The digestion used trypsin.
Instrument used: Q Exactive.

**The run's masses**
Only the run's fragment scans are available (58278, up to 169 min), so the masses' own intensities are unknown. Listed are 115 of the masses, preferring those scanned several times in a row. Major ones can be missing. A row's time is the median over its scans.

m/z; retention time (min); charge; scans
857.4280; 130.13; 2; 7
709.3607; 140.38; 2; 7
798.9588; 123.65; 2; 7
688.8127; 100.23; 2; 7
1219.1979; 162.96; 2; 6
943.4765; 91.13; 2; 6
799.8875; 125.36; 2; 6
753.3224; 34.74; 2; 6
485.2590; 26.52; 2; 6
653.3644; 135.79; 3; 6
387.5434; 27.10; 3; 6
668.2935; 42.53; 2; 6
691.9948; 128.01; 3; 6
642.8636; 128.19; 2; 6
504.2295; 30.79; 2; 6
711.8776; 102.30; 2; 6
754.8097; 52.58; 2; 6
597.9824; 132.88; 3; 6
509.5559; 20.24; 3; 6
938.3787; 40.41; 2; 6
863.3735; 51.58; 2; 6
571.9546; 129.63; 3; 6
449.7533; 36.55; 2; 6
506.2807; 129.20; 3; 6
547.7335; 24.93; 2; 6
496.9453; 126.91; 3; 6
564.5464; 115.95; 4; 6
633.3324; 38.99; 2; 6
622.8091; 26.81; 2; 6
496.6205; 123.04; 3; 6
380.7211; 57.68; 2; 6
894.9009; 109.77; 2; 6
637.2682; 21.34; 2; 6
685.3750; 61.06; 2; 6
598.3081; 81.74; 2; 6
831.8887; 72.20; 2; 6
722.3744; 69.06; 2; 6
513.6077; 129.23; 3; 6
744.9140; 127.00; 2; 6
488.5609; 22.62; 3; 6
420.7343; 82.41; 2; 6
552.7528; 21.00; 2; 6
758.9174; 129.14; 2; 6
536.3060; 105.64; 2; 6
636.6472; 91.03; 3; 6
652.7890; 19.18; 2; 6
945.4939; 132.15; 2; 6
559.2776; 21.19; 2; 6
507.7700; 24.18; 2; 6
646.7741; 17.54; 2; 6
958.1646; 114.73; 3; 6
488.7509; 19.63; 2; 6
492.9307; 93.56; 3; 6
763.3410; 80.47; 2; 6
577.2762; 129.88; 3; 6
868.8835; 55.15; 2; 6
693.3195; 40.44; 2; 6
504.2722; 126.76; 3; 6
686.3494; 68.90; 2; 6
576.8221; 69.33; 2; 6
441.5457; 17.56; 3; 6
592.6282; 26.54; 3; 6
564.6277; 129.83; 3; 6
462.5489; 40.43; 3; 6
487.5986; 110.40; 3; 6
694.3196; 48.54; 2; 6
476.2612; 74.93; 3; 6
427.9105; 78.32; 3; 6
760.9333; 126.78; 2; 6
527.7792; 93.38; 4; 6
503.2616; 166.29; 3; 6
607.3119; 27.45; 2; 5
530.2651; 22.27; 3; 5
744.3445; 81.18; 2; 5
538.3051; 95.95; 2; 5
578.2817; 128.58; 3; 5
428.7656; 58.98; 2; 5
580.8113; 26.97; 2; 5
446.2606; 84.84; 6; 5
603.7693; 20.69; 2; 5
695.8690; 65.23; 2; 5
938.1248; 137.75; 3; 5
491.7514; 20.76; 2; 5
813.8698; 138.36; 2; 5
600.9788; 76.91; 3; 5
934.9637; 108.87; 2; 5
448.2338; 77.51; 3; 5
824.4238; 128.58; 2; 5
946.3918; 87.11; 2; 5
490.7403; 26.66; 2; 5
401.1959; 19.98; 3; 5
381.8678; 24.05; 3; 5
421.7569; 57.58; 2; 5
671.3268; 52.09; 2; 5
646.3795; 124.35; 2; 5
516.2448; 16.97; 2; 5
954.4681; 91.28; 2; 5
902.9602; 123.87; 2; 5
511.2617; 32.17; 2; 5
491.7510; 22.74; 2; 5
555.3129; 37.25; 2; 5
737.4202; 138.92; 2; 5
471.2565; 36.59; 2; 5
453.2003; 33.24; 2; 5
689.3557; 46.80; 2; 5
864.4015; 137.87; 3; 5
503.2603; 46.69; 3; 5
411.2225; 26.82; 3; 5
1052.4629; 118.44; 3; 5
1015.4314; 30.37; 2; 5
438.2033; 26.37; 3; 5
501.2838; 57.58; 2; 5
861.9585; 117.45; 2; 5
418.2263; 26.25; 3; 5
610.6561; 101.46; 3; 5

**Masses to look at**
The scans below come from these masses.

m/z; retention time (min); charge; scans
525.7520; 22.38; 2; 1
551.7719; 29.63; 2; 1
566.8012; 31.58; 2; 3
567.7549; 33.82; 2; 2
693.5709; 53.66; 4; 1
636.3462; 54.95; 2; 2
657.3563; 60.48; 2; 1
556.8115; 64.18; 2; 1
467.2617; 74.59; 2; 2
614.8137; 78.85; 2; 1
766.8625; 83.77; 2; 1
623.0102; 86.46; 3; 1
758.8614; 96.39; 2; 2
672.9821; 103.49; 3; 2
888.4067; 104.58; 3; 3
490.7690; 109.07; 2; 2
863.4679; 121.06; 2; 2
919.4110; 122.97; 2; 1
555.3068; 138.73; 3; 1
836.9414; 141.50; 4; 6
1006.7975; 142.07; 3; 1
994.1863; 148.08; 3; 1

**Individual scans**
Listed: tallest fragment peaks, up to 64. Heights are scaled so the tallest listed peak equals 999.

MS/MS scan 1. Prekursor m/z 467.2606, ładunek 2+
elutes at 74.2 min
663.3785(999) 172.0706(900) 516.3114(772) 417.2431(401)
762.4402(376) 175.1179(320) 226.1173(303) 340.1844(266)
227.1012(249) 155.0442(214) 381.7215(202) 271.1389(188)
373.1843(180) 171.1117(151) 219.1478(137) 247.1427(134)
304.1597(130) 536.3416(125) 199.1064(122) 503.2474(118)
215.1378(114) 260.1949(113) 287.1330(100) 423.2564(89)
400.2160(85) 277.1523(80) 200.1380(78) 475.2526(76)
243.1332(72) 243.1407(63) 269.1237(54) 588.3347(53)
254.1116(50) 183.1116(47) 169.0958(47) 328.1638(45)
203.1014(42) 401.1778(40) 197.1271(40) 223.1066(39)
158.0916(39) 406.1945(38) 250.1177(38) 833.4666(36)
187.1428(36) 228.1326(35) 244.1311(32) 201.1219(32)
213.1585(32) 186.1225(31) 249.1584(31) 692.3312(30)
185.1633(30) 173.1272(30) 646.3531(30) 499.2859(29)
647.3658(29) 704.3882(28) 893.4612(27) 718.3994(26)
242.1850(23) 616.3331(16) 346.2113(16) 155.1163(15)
Peptide call: GNVFVLER, 0.99
Fragment assignments: 155.0442 -> b2-17 | 158.0916 -> y1-17 | 172.0706 -> b2 | 175.1179 -> y1 | 185.1633 -> internal-VL-28 | 213.1585 -> internal-VL | 215.1378 -> internal-LE-28 | 219.1478 -> internal-VF-28 | 243.1332 -> internal-LE | 243.1407 -> a3 | 247.1427 -> internal-VF | 254.1116 -> b3-17 | 271.1389 -> b3 | 287.1330 -> y2-17 | 304.1597 -> y2 | 346.2113 -> internal-VFV | 400.2160 -> y3-17 | 401.1778 -> b4-17 | 417.2431 -> y3 | 499.2859 -> y4-17 | 516.3114 -> y4 | 646.3531 -> y5-17 | 663.3785 -> y5 | 762.4402 -> y6

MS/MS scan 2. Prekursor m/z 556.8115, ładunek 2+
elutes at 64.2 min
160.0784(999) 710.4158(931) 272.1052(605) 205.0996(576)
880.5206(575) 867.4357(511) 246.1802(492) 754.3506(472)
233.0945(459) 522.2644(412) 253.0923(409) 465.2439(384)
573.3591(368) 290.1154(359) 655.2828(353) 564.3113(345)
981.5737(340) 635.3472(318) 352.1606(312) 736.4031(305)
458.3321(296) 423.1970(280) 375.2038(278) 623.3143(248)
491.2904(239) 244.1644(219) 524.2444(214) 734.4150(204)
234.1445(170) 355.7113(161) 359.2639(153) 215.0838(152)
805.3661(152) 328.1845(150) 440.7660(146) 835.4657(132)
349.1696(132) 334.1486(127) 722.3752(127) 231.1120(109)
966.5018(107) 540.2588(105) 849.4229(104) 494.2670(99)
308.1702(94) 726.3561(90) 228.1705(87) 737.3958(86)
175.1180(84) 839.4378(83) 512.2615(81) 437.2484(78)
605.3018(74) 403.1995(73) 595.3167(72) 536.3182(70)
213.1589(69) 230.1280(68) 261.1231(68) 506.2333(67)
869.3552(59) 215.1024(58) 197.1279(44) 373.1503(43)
Peptide call: MTGVHDILVK, 0.99
Fragment assignments: 205.0996 -> a2 | 215.0838 -> b2-18 | 228.1705 -> y2-18 | 233.0945 -> b2 | 246.1802 -> y2 | 272.1052 -> b3-18 | 290.1154 -> b3 | 352.1606 -> internal-VHD | 359.2639 -> y3 | 440.7660 -> y8^2+ | 465.2439 -> internal-VHDI | 491.2904 -> y9^2+ | 726.3561 -> a7 | 754.3506 -> b7 | 839.4378 -> a8 | 849.4229 -> b8-18 | 867.4357 -> b8 | 880.5206 -> y8 | 966.5018 -> b9 | 981.5737 -> y9

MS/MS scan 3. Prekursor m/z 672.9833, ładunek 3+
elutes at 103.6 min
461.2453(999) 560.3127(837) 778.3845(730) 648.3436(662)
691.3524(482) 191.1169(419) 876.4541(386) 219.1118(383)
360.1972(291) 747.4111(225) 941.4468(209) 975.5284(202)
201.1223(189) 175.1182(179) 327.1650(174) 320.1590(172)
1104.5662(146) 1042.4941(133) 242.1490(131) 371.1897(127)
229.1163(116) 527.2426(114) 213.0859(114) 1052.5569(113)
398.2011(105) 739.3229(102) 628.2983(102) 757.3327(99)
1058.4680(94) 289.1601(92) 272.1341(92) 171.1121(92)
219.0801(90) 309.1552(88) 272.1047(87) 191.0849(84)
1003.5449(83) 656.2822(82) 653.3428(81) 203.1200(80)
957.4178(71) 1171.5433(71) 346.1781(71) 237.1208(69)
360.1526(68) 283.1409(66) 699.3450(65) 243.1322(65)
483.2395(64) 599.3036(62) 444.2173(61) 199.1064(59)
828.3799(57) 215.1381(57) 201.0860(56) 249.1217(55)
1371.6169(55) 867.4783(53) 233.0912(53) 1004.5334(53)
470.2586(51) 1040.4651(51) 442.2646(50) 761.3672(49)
Peptide call: AFTPTQAEETYSMVTANR, 0.99
Fragment assignments: 171.1121 -> internal-TP-28 | 175.1182 -> y1 | 191.0849 -> internal-SM-28 | 191.1169 -> a2 | 199.1064 -> internal-TP | 201.0860 -> internal-AE | 201.1223 -> internal-VT | 219.0801 -> internal-SM | 219.1118 -> b2 | 249.1217 -> internal-FT | 272.1341 -> y2-17 | 289.1601 -> y2 | 309.1552 -> internal-PTQ-18 | 320.1590 -> b3 | 327.1650 -> internal-PTQ | 346.1781 -> y6^2+ | 360.1972 -> y3 | 398.2011 -> internal-PTQA | 444.2173 -> y4-17 | 461.2453 -> y4 | 527.2426 -> internal-PTQAE | 560.3127 -> y5 | 656.2822 -> internal-PTQAEE | 691.3524 -> y6 | 699.3450 -> b7-18 | 778.3845 -> y7 | 828.3799 -> b8-18 | 941.4468 -> y8 | 1042.4941 -> y9 | 1058.4680 -> b10-18 | 1171.5433 -> y10 | 1371.6169 -> y12

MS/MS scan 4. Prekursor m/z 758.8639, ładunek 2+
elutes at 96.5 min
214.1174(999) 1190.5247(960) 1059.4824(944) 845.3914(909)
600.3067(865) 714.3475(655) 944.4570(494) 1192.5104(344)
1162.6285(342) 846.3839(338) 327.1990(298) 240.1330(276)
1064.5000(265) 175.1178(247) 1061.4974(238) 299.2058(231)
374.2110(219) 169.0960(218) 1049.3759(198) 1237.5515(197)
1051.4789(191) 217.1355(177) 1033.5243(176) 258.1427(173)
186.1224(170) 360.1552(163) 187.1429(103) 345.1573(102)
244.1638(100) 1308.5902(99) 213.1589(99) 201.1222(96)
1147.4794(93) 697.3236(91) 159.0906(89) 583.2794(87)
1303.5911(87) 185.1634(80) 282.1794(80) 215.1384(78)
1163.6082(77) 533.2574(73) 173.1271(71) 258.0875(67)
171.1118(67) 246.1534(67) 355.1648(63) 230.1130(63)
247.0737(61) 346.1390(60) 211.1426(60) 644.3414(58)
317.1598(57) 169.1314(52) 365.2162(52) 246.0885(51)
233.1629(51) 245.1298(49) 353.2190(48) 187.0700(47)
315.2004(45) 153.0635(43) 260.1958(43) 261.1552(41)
Peptide call: GGVIMDVMNPEQAR, 0.99
Fragment assignments: 175.1178 -> y1 | 185.1634 -> internal-VI-28 | 186.1224 -> a3 | 213.1589 -> internal-VI | 214.1174 -> b3 | 217.1355 -> internal-IM-28 | 245.1298 -> internal-IM | 246.0885 -> internal-MN | 246.1534 -> y2 | 247.0737 -> internal-MD | 299.2058 -> a4 | 327.1990 -> b4 | 345.1573 -> internal-VMN | 346.1390 -> internal-MDV | 360.1552 -> internal-IMD | 374.2110 -> y3 | 583.2794 -> y5-17 | 600.3067 -> y5 | 697.3236 -> y6-17 | 714.3475 -> y6 | 845.3914 -> y7 | 944.4570 -> y8 | 1059.4824 -> y9 | 1190.5247 -> y10 | 1303.5911 -> y11

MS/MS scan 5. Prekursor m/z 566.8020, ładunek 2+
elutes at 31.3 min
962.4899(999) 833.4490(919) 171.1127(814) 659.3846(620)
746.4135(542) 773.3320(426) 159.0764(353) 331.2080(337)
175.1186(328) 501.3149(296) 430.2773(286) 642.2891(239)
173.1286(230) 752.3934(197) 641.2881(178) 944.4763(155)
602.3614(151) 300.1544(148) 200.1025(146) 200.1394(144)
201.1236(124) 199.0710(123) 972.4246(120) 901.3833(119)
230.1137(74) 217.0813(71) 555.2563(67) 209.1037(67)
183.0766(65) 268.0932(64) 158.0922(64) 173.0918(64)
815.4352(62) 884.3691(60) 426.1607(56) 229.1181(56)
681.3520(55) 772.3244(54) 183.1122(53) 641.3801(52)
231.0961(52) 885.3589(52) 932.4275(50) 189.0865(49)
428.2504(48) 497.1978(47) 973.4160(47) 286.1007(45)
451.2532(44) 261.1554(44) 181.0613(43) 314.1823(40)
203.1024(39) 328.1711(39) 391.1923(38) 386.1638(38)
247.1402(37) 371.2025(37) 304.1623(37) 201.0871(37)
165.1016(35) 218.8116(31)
Peptide call: AVESSGTAVGVR, 0.99
Fragment assignments: 158.0922 -> y1-17 | 159.0764 -> internal-GT | 171.1127 -> b2 | 173.0918 -> internal-TA | 175.1186 -> y1 | 189.0865 -> internal-ES-28 | 199.0710 -> internal-ES-18 | 201.1236 -> internal-VE-28 | 217.0813 -> internal-ES | 229.1181 -> internal-VE | 230.1137 -> internal-GTA | 300.1544 -> b3 | 314.1823 -> y3-17 | 331.2080 -> y3 | 430.2773 -> y4 | 501.3149 -> y5 | 602.3614 -> y6 | 641.3801 -> y7-18 | 659.3846 -> y7 | 746.4135 -> y8 | 815.4352 -> y9-18 | 833.4490 -> y9 | 944.4763 -> y10-18 | 962.4899 -> y10

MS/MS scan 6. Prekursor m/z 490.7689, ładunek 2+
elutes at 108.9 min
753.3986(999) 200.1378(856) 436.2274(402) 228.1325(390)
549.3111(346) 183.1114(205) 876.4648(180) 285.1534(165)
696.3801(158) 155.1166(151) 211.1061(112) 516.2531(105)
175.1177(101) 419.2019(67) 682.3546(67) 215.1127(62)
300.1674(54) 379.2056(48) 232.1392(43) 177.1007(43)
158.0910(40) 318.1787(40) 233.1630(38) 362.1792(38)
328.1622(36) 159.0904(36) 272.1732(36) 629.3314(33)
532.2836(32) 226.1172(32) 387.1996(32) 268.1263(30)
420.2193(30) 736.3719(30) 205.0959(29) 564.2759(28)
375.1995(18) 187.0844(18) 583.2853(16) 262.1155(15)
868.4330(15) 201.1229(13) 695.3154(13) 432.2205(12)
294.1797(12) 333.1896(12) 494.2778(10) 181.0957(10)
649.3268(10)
Peptide call: NLGFIGFGR, 0.99
Fragment assignments: 158.0910 -> y1-17 | 175.1177 -> y1 | 177.1007 -> internal-GF-28 | 200.1378 -> a2 | 205.0959 -> internal-GF | 211.1061 -> b2-17 | 215.1127 -> y2-17 | 228.1325 -> b2 | 232.1392 -> y2 | 262.1155 -> internal-GFG | 268.1263 -> b3-17 | 285.1534 -> b3 | 318.1787 -> internal-LGF | 362.1792 -> y3-17 | 375.1995 -> internal-GFIG | 379.2056 -> y3 | 419.2019 -> y4-17 | 432.2205 -> b4 | 436.2274 -> y4 | 532.2836 -> y5-17 | 549.3111 -> y5 | 696.3801 -> y6 | 736.3719 -> y7-17 | 753.3986 -> y7

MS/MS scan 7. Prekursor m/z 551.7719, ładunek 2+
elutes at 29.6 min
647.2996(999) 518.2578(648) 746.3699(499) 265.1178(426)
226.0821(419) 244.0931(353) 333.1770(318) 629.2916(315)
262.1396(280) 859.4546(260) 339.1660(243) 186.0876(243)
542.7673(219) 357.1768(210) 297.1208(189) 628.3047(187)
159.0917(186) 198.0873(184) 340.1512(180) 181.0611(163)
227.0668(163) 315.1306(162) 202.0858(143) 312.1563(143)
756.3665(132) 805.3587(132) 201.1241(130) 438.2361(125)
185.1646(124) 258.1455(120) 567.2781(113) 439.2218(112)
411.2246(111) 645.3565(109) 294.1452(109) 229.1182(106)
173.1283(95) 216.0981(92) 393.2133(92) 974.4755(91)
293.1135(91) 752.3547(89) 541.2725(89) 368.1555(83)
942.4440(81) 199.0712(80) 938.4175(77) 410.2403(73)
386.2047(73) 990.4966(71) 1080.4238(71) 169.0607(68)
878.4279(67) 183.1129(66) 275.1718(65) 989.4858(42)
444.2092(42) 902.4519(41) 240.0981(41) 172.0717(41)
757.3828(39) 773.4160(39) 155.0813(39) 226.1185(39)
Peptide call: QDLVEGQADK, 0.99
Fragment assignments: 186.0876 -> internal-GQ | 201.1241 -> internal-DL-28 | 216.0981 -> a2 | 226.0821 -> b2-18 | 227.0668 -> b2-17 | 229.1182 -> internal-DL | 244.0931 -> b2 | 262.1396 -> y2 | 297.1208 -> internal-EGQ-18 | 315.1306 -> internal-EGQ | 333.1770 -> y3 | 339.1660 -> b3-18 | 340.1512 -> b3-17 | 357.1768 -> b3 | 438.2361 -> b4-18 | 439.2218 -> b4-17 | 444.2092 -> y4-17 | 518.2578 -> y5 | 542.7673 -> p-18^2+ | 567.2781 -> b5-18 | 629.2916 -> y6-18 | 647.2996 -> y6 | 746.3699 -> y7 | 752.3547 -> b7-18 | 859.4546 -> y8 | 938.4175 -> b9-18 | 974.4755 -> y9

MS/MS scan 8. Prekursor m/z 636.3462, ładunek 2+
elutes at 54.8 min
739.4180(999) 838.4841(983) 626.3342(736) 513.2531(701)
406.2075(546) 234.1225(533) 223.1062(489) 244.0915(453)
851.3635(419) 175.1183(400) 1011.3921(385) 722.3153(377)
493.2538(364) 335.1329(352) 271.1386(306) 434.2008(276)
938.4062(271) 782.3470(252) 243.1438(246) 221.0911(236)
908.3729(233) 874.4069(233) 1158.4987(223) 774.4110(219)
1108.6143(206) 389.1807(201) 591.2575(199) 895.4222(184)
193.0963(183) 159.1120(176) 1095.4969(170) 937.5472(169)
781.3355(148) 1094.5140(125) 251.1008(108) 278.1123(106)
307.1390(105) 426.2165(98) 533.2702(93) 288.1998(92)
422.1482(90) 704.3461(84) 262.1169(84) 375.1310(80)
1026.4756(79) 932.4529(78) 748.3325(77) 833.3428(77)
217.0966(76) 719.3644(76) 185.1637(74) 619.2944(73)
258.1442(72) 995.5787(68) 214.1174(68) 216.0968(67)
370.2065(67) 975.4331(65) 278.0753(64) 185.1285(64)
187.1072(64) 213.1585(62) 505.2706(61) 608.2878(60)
Peptide call: YGGGVVLISHNR, 0.99
Fragment assignments: 175.1183 -> y1 | 193.0963 -> a2 | 214.1174 -> internal-GGV | 221.0911 -> b2 | 271.1386 -> internal-GGGV | 278.1123 -> b3 | 307.1390 -> a4 | 335.1329 -> b4 | 406.2075 -> a5 | 426.2165 -> y3 | 434.2008 -> b5 | 513.2531 -> y4 | 533.2702 -> b6 | 626.3342 -> y5 | 739.4180 -> y6 | 838.4841 -> y7 | 937.5472 -> y8 | 1108.6143 -> y11

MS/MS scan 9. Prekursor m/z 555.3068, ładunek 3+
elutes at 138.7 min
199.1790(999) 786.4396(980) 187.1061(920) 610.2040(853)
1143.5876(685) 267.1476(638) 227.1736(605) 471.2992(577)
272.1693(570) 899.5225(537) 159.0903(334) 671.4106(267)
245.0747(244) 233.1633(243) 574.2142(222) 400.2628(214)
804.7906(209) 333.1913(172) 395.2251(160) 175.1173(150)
Peptide call: ILFFDELDSLAPKR, 0.99
Fragment assignments: 175.1173 -> y1 | 199.1790 -> a2 | 227.1736 -> b2 | 245.0747 -> internal-DE | 400.2628 -> y3 | 471.2992 -> y4 | 671.4106 -> y6 | 786.4396 -> y7 | 899.5225 -> y8 | 1143.5876 -> y10

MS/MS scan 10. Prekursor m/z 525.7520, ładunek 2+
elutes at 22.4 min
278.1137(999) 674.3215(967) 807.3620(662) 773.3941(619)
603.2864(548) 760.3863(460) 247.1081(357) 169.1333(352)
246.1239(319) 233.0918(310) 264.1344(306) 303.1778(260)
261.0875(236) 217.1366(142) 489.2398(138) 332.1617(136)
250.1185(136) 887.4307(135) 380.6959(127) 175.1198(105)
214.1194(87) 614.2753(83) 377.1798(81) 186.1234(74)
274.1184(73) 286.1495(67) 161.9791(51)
Peptide call: YNVANGEQR, 0.99
Fragment assignments: 175.1198 -> y1 | 186.1234 -> internal-NV-28 | 214.1194 -> internal-NV | 250.1185 -> a2 | 261.0875 -> b2-17 | 278.1137 -> b2 | 286.1495 -> y2-17 | 303.1778 -> y2 | 377.1798 -> b3 | 489.2398 -> y4 | 603.2864 -> y5 | 674.3215 -> y6 | 773.3941 -> y7 | 887.4307 -> y8

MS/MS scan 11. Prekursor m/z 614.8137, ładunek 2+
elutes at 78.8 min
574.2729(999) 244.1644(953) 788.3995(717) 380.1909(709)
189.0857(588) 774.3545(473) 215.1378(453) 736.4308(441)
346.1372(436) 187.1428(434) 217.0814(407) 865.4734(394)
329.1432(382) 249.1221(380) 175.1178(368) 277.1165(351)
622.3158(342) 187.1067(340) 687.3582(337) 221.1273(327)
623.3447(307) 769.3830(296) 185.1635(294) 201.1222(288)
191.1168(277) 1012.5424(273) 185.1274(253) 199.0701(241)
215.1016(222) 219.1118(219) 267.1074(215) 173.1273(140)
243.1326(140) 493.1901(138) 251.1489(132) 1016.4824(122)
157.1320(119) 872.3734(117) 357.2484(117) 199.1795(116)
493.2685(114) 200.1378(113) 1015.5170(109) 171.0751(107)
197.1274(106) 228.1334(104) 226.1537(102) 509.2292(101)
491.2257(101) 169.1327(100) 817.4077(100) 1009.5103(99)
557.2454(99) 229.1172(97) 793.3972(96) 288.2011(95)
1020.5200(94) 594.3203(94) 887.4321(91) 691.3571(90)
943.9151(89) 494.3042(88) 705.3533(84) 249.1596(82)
Peptide call: DTFEIEHLPK, 0.99
Fragment assignments: 189.0857 -> a2 | 199.0701 -> b2-18 | 217.0814 -> b2 | 226.1537 -> y2-18 | 244.1644 -> y2 | 346.1372 -> b3-18 | 357.2484 -> y3 | 380.1909 -> internal-IEH | 493.1901 -> b4 | 494.3042 -> y4 | 509.2292 -> internal-EIEH | 623.3447 -> y5 | 736.4308 -> y6 | 865.4734 -> y7 | 872.3734 -> b7 | 1012.5424 -> y8

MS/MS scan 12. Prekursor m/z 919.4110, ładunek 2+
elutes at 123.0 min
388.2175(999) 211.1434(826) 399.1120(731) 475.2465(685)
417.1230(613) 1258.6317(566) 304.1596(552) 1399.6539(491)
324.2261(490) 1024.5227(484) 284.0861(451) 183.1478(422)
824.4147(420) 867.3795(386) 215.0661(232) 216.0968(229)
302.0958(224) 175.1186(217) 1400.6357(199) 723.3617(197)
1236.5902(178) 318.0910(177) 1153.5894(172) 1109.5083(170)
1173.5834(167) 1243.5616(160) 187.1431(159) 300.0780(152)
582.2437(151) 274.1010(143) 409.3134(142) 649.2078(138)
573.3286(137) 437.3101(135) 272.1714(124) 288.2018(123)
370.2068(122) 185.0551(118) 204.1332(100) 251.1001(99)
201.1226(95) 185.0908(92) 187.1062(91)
Peptide call: (+42.01)-GDSDYSFSLTTFSPSGK, 0.99
Fragment assignments: 185.0908 -> internal-SP | 187.1062 -> y2-17 | 201.1226 -> internal-SL | 204.1332 -> y2 | 215.0661 -> b2 | 251.1001 -> internal-YS | 274.1010 -> a3 | 284.0861 -> b3-18 | 302.0958 -> b3 | 318.0910 -> internal-DSD | 370.2068 -> y4-18 | 388.2175 -> y4 | 399.1120 -> b4-18 | 417.1230 -> b4 | 475.2465 -> y5 | 649.2078 -> b6-18 | 723.3617 -> y7 | 824.4147 -> y8 | 1024.5227 -> y10 | 1153.5894 -> y11-18 | 1258.6317 -> y12

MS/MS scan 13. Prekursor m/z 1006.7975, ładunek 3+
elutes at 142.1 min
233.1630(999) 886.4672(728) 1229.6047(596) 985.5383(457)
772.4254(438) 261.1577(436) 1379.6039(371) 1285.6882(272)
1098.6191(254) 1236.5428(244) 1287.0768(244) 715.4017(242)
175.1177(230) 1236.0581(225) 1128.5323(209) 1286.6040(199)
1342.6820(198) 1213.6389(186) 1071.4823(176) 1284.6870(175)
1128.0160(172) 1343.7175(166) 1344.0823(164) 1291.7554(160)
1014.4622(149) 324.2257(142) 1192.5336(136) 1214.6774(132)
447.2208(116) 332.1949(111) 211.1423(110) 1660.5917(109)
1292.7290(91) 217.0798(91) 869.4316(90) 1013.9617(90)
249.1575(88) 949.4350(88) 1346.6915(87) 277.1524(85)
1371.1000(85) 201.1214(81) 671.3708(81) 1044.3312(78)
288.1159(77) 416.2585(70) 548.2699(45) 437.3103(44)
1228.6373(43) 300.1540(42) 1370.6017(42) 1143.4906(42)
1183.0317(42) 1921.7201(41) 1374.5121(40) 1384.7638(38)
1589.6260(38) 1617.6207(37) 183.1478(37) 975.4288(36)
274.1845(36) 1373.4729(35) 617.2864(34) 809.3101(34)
Peptide call: FIADTSELDEAC(+57.02)C(+57.02)TVADIVNGPTTAAVR plus a sodium ion in place of a proton (+21.982 Da), site not determined, 0.90
Fragment assignments: 175.1177 -> y1 | 201.1214 -> internal-TV | 217.0798 -> internal-DT | 233.1630 -> a2 | 261.1577 -> b2 | 274.1845 -> y2 | 288.1159 -> internal-ADT | 300.1540 -> internal-IAD | 332.1949 -> b3 | 416.2585 -> y4 | 447.2208 -> b4 | 548.2699 -> b5 | 617.2864 -> b6-18 | 715.4017 -> y7 | 772.4254 -> y8 | 869.4316 -> y9-17 | 886.4672 -> y9 | 985.5383 -> y10 | 1013.9617 -> y19^2+ | 1014.4622 -> y19^2+ 13C | 1071.4823 -> y20^2+ | 1098.6191 -> y11 | 1128.0160 -> y21^2+ | 1143.4906 -> b10 | 1192.5336 -> y22^2+ | 1213.6389 -> y12 | 1236.0581 -> y23^2+ | 1284.6870 -> y13 | 1285.6882 -> y13 13C | 1344.0823 -> y25^2+ | 1370.6017 -> y26-18^2+ | 1371.1000 -> y26-17^2+ | 1379.6039 -> y26^2+ | 1617.6207 -> b14-18

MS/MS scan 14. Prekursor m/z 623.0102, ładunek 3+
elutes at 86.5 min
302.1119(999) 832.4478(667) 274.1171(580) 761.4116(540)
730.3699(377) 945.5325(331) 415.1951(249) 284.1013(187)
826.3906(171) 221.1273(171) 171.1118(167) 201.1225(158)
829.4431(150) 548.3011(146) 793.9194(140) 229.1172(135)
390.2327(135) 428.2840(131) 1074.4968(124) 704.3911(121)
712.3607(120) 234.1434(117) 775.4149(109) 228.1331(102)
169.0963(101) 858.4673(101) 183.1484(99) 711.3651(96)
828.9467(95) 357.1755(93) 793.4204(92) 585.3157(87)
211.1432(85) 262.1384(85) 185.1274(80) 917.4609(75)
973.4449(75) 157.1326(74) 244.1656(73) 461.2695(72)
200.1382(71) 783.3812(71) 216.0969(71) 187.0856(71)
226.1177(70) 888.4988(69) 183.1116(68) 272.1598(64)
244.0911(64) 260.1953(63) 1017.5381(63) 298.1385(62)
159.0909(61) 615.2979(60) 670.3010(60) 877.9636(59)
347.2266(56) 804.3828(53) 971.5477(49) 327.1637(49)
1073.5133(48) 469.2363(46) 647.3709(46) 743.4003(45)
Peptide call: LPAGTVEDLLKPENKDK, 0.99
Fragment assignments: 183.1484 -> a2 | 211.1432 -> b2 | 262.1384 -> y2 | 357.1755 -> y6-17^2+ | 390.2327 -> y3 | 585.3157 -> y16^3+ | 712.3607 -> y6-18 | 730.3699 -> y6 | 783.3812 -> b8 | 793.4204 -> y14^2+ | 793.9194 -> y14^2+ 13C | 828.9467 -> y15^2+ | 829.4431 -> y15^2+ 13C | 858.4673 -> y7 | 971.5477 -> y8

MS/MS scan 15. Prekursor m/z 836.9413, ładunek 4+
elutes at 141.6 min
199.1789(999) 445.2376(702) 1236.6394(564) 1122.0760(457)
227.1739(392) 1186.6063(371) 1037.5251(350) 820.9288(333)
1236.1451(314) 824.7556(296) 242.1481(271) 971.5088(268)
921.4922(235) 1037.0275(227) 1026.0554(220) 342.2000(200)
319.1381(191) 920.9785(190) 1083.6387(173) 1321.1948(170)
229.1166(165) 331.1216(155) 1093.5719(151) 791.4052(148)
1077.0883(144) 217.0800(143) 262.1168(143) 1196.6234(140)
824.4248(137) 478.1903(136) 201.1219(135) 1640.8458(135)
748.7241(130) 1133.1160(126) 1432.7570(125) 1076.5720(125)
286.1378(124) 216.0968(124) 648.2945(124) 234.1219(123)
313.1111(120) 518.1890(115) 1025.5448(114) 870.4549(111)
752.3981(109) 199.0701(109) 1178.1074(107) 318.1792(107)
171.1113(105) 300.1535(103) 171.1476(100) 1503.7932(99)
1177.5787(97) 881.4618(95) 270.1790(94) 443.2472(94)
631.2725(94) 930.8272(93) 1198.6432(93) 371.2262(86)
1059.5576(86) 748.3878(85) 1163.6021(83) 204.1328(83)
Peptide call: unknown

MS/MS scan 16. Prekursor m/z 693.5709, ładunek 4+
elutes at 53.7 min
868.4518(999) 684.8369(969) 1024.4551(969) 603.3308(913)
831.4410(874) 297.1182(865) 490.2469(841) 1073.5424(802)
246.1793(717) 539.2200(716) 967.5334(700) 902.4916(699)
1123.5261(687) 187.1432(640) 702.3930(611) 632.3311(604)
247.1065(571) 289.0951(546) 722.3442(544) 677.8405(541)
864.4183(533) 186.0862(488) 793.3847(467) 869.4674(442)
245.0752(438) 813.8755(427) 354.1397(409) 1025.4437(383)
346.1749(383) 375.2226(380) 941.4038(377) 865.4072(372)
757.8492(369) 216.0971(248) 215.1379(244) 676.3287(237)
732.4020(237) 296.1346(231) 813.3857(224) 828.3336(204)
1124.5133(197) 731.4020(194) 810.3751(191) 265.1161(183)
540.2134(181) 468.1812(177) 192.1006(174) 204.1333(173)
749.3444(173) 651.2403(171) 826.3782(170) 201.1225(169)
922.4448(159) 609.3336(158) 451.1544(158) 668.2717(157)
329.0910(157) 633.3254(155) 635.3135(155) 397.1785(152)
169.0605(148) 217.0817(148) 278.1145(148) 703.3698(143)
Peptide call: LTGTHVGC(+57.02)DTSQC(+57.02)GAC(+57.02)VVHVNGQSVK, 0.90
Fragment assignments: 187.1432 -> a2 | 215.1379 -> b2 | 246.1793 -> y2 | 289.0951 -> internal-C(+57.02)GA | 296.1346 -> internal-GTH | 397.1785 -> internal-TGTH | 609.3336 -> b6 | 632.3311 -> y6 | 677.8405 -> y13^2+ | 731.4020 -> y7 | 749.3444 -> y14-17^2+ | 757.8492 -> y14^2+ | 813.3857 -> y15-17^2+ | 826.3782 -> b8 | 865.4072 -> y16^2+ | 868.4518 -> y8 | 941.4038 -> b9 | 967.5334 -> y9 | 1024.4551 -> b10-18

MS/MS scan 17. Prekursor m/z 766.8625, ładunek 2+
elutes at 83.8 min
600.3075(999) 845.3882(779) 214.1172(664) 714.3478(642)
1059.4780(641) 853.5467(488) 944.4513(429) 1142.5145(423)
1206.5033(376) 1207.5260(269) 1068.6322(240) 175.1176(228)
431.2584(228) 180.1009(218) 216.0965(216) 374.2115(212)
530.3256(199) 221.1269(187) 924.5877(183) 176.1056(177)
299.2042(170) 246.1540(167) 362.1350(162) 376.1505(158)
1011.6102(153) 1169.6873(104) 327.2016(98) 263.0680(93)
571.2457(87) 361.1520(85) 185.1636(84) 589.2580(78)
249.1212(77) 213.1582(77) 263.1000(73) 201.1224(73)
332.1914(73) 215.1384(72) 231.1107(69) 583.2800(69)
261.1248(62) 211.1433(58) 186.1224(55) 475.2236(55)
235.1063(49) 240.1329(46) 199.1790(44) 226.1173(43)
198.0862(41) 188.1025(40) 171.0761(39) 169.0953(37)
Against scan 4, this peptide measures about 16.00 Da heavier. The peaks in common include scan 4's y1, y2, y3, y5, y6, y7, y8 and y9. Shifted by that mass: scan 4's y10 to 1206.5033.
Peptide call: GGVIM(+15.99)DVMNPEQAR, 0.99
Fragment assignments: 175.1176 -> y1 | 185.1636 -> internal-VI-28 | 186.1224 -> a3 | 213.1582 -> internal-VI | 214.1172 -> b3 | 246.1540 -> y2 | 261.1248 -> internal-IM(+15.99) | 263.0680 -> internal-M(+15.99)D | 299.2042 -> a4 | 327.2016 -> b4 | 362.1350 -> internal-M(+15.99)DV | 374.2115 -> y3 | 376.1505 -> internal-IM(+15.99)D | 571.2457 -> b6-18 | 583.2800 -> y5-17 | 589.2580 -> b6 | 600.3075 -> y5 | 714.3478 -> y6 | 845.3882 -> y7 | 944.4513 -> y8 | 1059.4780 -> y9 | 1142.5145 -> y10-64 | 1206.5033 -> y10

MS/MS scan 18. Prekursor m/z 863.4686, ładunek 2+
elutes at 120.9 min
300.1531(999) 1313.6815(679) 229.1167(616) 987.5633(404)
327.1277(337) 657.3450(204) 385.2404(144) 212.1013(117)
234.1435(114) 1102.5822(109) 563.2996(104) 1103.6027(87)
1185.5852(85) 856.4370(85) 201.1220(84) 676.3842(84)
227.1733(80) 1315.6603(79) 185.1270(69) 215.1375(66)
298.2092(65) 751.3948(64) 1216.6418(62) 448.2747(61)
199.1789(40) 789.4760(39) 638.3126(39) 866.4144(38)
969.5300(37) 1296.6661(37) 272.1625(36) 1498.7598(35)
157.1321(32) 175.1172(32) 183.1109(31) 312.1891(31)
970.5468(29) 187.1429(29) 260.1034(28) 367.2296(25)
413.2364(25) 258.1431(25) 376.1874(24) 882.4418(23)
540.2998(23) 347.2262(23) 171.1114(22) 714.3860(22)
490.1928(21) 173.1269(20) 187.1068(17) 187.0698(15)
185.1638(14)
Peptide call: IIALETDIAQAQWPR picked at isotope +1, 0.60
Fragment assignments: 175.1172 -> y1 | 199.1789 -> a2 | 227.1733 -> b2 | 298.2092 -> b3 | 657.3450 -> y5 | 856.4370 -> y7 | 969.5300 -> y8 | 1185.5852 -> y10 | 1498.7598 -> y13

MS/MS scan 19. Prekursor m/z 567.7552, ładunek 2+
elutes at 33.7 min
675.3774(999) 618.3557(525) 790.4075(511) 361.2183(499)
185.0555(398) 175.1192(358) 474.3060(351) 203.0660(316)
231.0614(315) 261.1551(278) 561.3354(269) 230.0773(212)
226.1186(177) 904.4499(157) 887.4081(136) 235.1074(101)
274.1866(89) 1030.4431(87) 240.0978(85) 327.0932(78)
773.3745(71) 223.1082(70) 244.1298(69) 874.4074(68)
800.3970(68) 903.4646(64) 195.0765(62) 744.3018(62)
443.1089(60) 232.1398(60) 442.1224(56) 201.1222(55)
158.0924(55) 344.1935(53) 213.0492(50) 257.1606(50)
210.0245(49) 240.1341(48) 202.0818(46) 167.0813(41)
Peptide call: DDNDGGSLSVR, 0.99
Fragment assignments: 158.0924 -> y1-17 | 175.1192 -> y1 | 201.1222 -> internal-SL | 202.0818 -> internal-GGS | 203.0660 -> a2 | 213.0492 -> b2-18 | 230.0773 -> internal-DN | 231.0614 -> b2 | 257.1606 -> y2-17 | 274.1866 -> y2 | 327.0932 -> b3-18 | 344.1935 -> y3-17 | 361.2183 -> y3 | 442.1224 -> b4-18 | 443.1089 -> b4-17 | 474.3060 -> y4 | 561.3354 -> y5 | 618.3557 -> y6 | 675.3774 -> y7 | 773.3745 -> y8-17 | 790.4075 -> y8 | 904.4499 -> y9

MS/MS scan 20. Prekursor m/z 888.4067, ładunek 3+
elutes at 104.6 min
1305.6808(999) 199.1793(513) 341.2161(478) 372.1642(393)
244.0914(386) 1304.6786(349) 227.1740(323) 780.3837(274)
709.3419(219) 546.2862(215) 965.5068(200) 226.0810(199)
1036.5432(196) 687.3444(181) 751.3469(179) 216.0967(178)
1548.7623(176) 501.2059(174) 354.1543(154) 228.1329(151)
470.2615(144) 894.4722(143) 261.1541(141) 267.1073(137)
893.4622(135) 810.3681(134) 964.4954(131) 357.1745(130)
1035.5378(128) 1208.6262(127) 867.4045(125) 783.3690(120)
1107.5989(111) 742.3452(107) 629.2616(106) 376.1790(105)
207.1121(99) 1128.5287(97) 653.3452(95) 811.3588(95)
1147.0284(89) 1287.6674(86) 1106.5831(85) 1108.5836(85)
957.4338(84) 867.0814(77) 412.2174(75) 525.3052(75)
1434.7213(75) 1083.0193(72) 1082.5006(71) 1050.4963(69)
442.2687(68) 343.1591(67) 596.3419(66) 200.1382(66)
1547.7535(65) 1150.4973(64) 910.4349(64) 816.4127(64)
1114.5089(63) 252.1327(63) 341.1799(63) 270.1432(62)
Peptide call: AYHEQLSVAEITNSAFEPSSMMAK and a sodium ion in place of a proton (+21.982 Da), position not fixed by the fragments, 0.40
Fragment assignments: 200.1382 -> y2-18 | 207.1121 -> a2 | 354.1543 -> b3-18 | 372.1642 -> b3 | 376.1790 -> y7^2+ | 501.2059 -> b4 | 629.2616 -> b5 | 742.3452 -> b6 | 751.3469 -> y7 | 783.3690 -> b14^2+ | 810.3681 -> b15-17^2+ | 811.3588 -> b7-18 | 910.4349 -> b8-18 | 1150.4973 -> b10

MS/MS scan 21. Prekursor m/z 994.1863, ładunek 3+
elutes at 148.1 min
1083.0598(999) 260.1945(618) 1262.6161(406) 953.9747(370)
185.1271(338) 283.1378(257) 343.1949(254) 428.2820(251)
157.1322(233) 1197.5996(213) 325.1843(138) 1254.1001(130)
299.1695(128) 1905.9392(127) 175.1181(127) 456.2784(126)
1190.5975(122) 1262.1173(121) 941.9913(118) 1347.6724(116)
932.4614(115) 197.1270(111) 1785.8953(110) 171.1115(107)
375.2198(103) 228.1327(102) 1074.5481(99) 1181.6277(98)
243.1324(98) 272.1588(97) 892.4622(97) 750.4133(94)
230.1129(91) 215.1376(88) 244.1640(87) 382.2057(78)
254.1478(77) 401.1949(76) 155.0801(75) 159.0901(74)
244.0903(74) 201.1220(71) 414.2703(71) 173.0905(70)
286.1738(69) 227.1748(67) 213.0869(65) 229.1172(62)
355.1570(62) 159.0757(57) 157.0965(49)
Peptide call: LATGIENDPGQVINIFDRFENLFDLK picked at isotope +2, 0.90
Fragment assignments: 155.0801 -> internal-PG | 157.1322 -> a2 | 159.0757 -> internal-TG | 171.1115 -> internal-GI | 173.0905 -> internal-AT | 185.1271 -> b2 | 201.1220 -> internal-DL-28 | 213.0869 -> internal-DP | 215.1376 -> internal-IE-28 | 228.1327 -> internal-QV | 229.1172 -> internal-DL | 230.1129 -> internal-ATG | 243.1324 -> internal-IE | 244.0903 -> internal-EN | 254.1478 -> internal-TGI-18 | 260.1945 -> y2 | 272.1588 -> internal-TGI | 283.1378 -> internal-PGQ | 286.1738 -> b3 | 325.1843 -> b4-18 | 343.1949 -> b4 | 375.2198 -> y3 | 382.2057 -> internal-PGQV | 428.2820 -> a5 | 456.2784 -> b5 | 892.4622 -> y14^2+ | 941.9913 -> y15^2+ | 1074.5481 -> y18-17^2+ | 1083.0598 -> y18^2+ | 1181.6277 -> y9 | 1197.5996 -> y20^2+ | 1262.1173 -> y21^2+ | 1262.6161 -> y21^2+ 13C

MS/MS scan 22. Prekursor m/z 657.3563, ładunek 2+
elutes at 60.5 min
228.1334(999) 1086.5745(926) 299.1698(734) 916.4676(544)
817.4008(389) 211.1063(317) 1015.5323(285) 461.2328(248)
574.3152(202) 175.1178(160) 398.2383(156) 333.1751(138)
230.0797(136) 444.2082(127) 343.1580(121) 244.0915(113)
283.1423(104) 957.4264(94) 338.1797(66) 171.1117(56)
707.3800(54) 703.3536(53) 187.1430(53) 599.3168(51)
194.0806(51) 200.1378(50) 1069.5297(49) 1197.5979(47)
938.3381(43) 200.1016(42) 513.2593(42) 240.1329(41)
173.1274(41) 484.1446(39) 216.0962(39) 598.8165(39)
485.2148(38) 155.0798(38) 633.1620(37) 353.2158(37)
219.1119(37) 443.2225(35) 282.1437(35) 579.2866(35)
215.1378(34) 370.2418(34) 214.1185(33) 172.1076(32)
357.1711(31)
Peptide call: VQAVVNELQGEK, 0.99
Fragment assignments: 171.1117 -> internal-AV | 172.1076 -> internal-QA-28 | 200.1016 -> internal-QA | 200.1378 -> a2 | 211.1063 -> b2-17 | 214.1185 -> internal-VN | 216.0962 -> internal-NE-28 | 228.1334 -> b2 | 244.0915 -> internal-NE | 282.1437 -> b3-17 | 299.1698 -> b3 | 333.1751 -> y3 | 343.1580 -> internal-VNE | 370.2418 -> a4 | 398.2383 -> b4 | 443.2225 -> y4-18 | 444.2082 -> y4-17 | 461.2328 -> y4 | 574.3152 -> y5 | 598.8165 -> y11-18^2+ | 599.3168 -> y11-18^2+ 13C | 703.3536 -> y6 | 817.4008 -> y7 | 916.4676 -> y8 | 1015.5323 -> y9 | 1086.5745 -> y10 | 1197.5979 -> y11-17

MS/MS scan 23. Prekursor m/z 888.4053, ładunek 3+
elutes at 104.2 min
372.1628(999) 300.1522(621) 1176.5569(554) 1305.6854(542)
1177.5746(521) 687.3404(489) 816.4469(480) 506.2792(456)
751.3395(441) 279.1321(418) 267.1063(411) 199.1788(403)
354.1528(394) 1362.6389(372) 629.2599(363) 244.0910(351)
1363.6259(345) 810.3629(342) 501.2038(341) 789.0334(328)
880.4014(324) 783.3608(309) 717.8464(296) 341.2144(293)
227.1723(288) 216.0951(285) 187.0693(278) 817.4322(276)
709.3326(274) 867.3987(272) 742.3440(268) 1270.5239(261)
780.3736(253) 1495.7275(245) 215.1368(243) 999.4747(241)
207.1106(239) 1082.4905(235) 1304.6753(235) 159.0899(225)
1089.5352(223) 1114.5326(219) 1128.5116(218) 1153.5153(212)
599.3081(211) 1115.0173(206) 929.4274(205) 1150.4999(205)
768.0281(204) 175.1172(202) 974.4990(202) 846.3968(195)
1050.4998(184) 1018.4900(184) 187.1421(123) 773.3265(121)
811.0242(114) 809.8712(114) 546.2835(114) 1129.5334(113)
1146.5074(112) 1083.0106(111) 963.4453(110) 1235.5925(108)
Peptide call: AYHEQLSVAEITNSAFEPSSMMAK + a sodium ion in place of a proton (+21.982 Da) (site open), 0.40
Fragment assignments: 207.1106 -> a2 | 354.1528 -> b3-18 | 372.1628 -> b3 | 501.2038 -> b4 | 629.2599 -> b5 | 742.3440 -> b6 | 751.3395 -> y7 | 783.3608 -> b14^2+ | 809.8712 -> b15-18^2+ | 810.3629 -> b15-17^2+ | 999.4747 -> b9 | 1146.5074 -> y21^2+ | 1150.4999 -> b10

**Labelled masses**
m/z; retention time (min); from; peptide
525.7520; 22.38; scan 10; YNVANGEQR
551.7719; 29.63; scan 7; QDLVEGQADK
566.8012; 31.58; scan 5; AVESSGTAVGVR
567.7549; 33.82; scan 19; DDNDGGSLSVR
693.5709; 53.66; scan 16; LTGTHVGC(+57.02)DTSQC(+57.02)GAC(+57.02)VVHVNGQSVK
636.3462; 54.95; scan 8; YGGGVVLISHNR
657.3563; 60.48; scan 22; VQAVVNELQGEK
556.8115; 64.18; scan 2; MTGVHDILVK
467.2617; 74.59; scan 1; GNVFVLER
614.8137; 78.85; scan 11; DTFEIEHLPK
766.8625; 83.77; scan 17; GGVIM(+15.99)DVMNPEQAR
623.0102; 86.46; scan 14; LPAGTVEDLLKPENKDK
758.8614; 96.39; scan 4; GGVIMDVMNPEQAR
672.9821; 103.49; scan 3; AFTPTQAEETYSMVTANR
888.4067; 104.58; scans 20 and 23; AYHEQLSVAEITNSAFEPSSMMAK plus a sodium ion in place of a proton (+21.982 Da), site not determined (only a guess)
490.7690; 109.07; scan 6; NLGFIGFGR
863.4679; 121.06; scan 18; IIALETDIAQAQWPR picked at isotope +1 (uncertain)
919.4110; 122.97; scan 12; (+42.01)-GDSDYSFSLTTFSPSGK
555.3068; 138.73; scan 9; ILFFDELDSLAPKR
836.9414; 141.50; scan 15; unassigned
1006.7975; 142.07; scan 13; FIADTSELDEAC(+57.02)C(+57.02)TVADIVNGPTTAAVR with a sodium ion in place of a proton (+21.982 Da); the site is not settled
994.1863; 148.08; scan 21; LATGIENDPGQVINIFDRFENLFDLK picked at isotope +2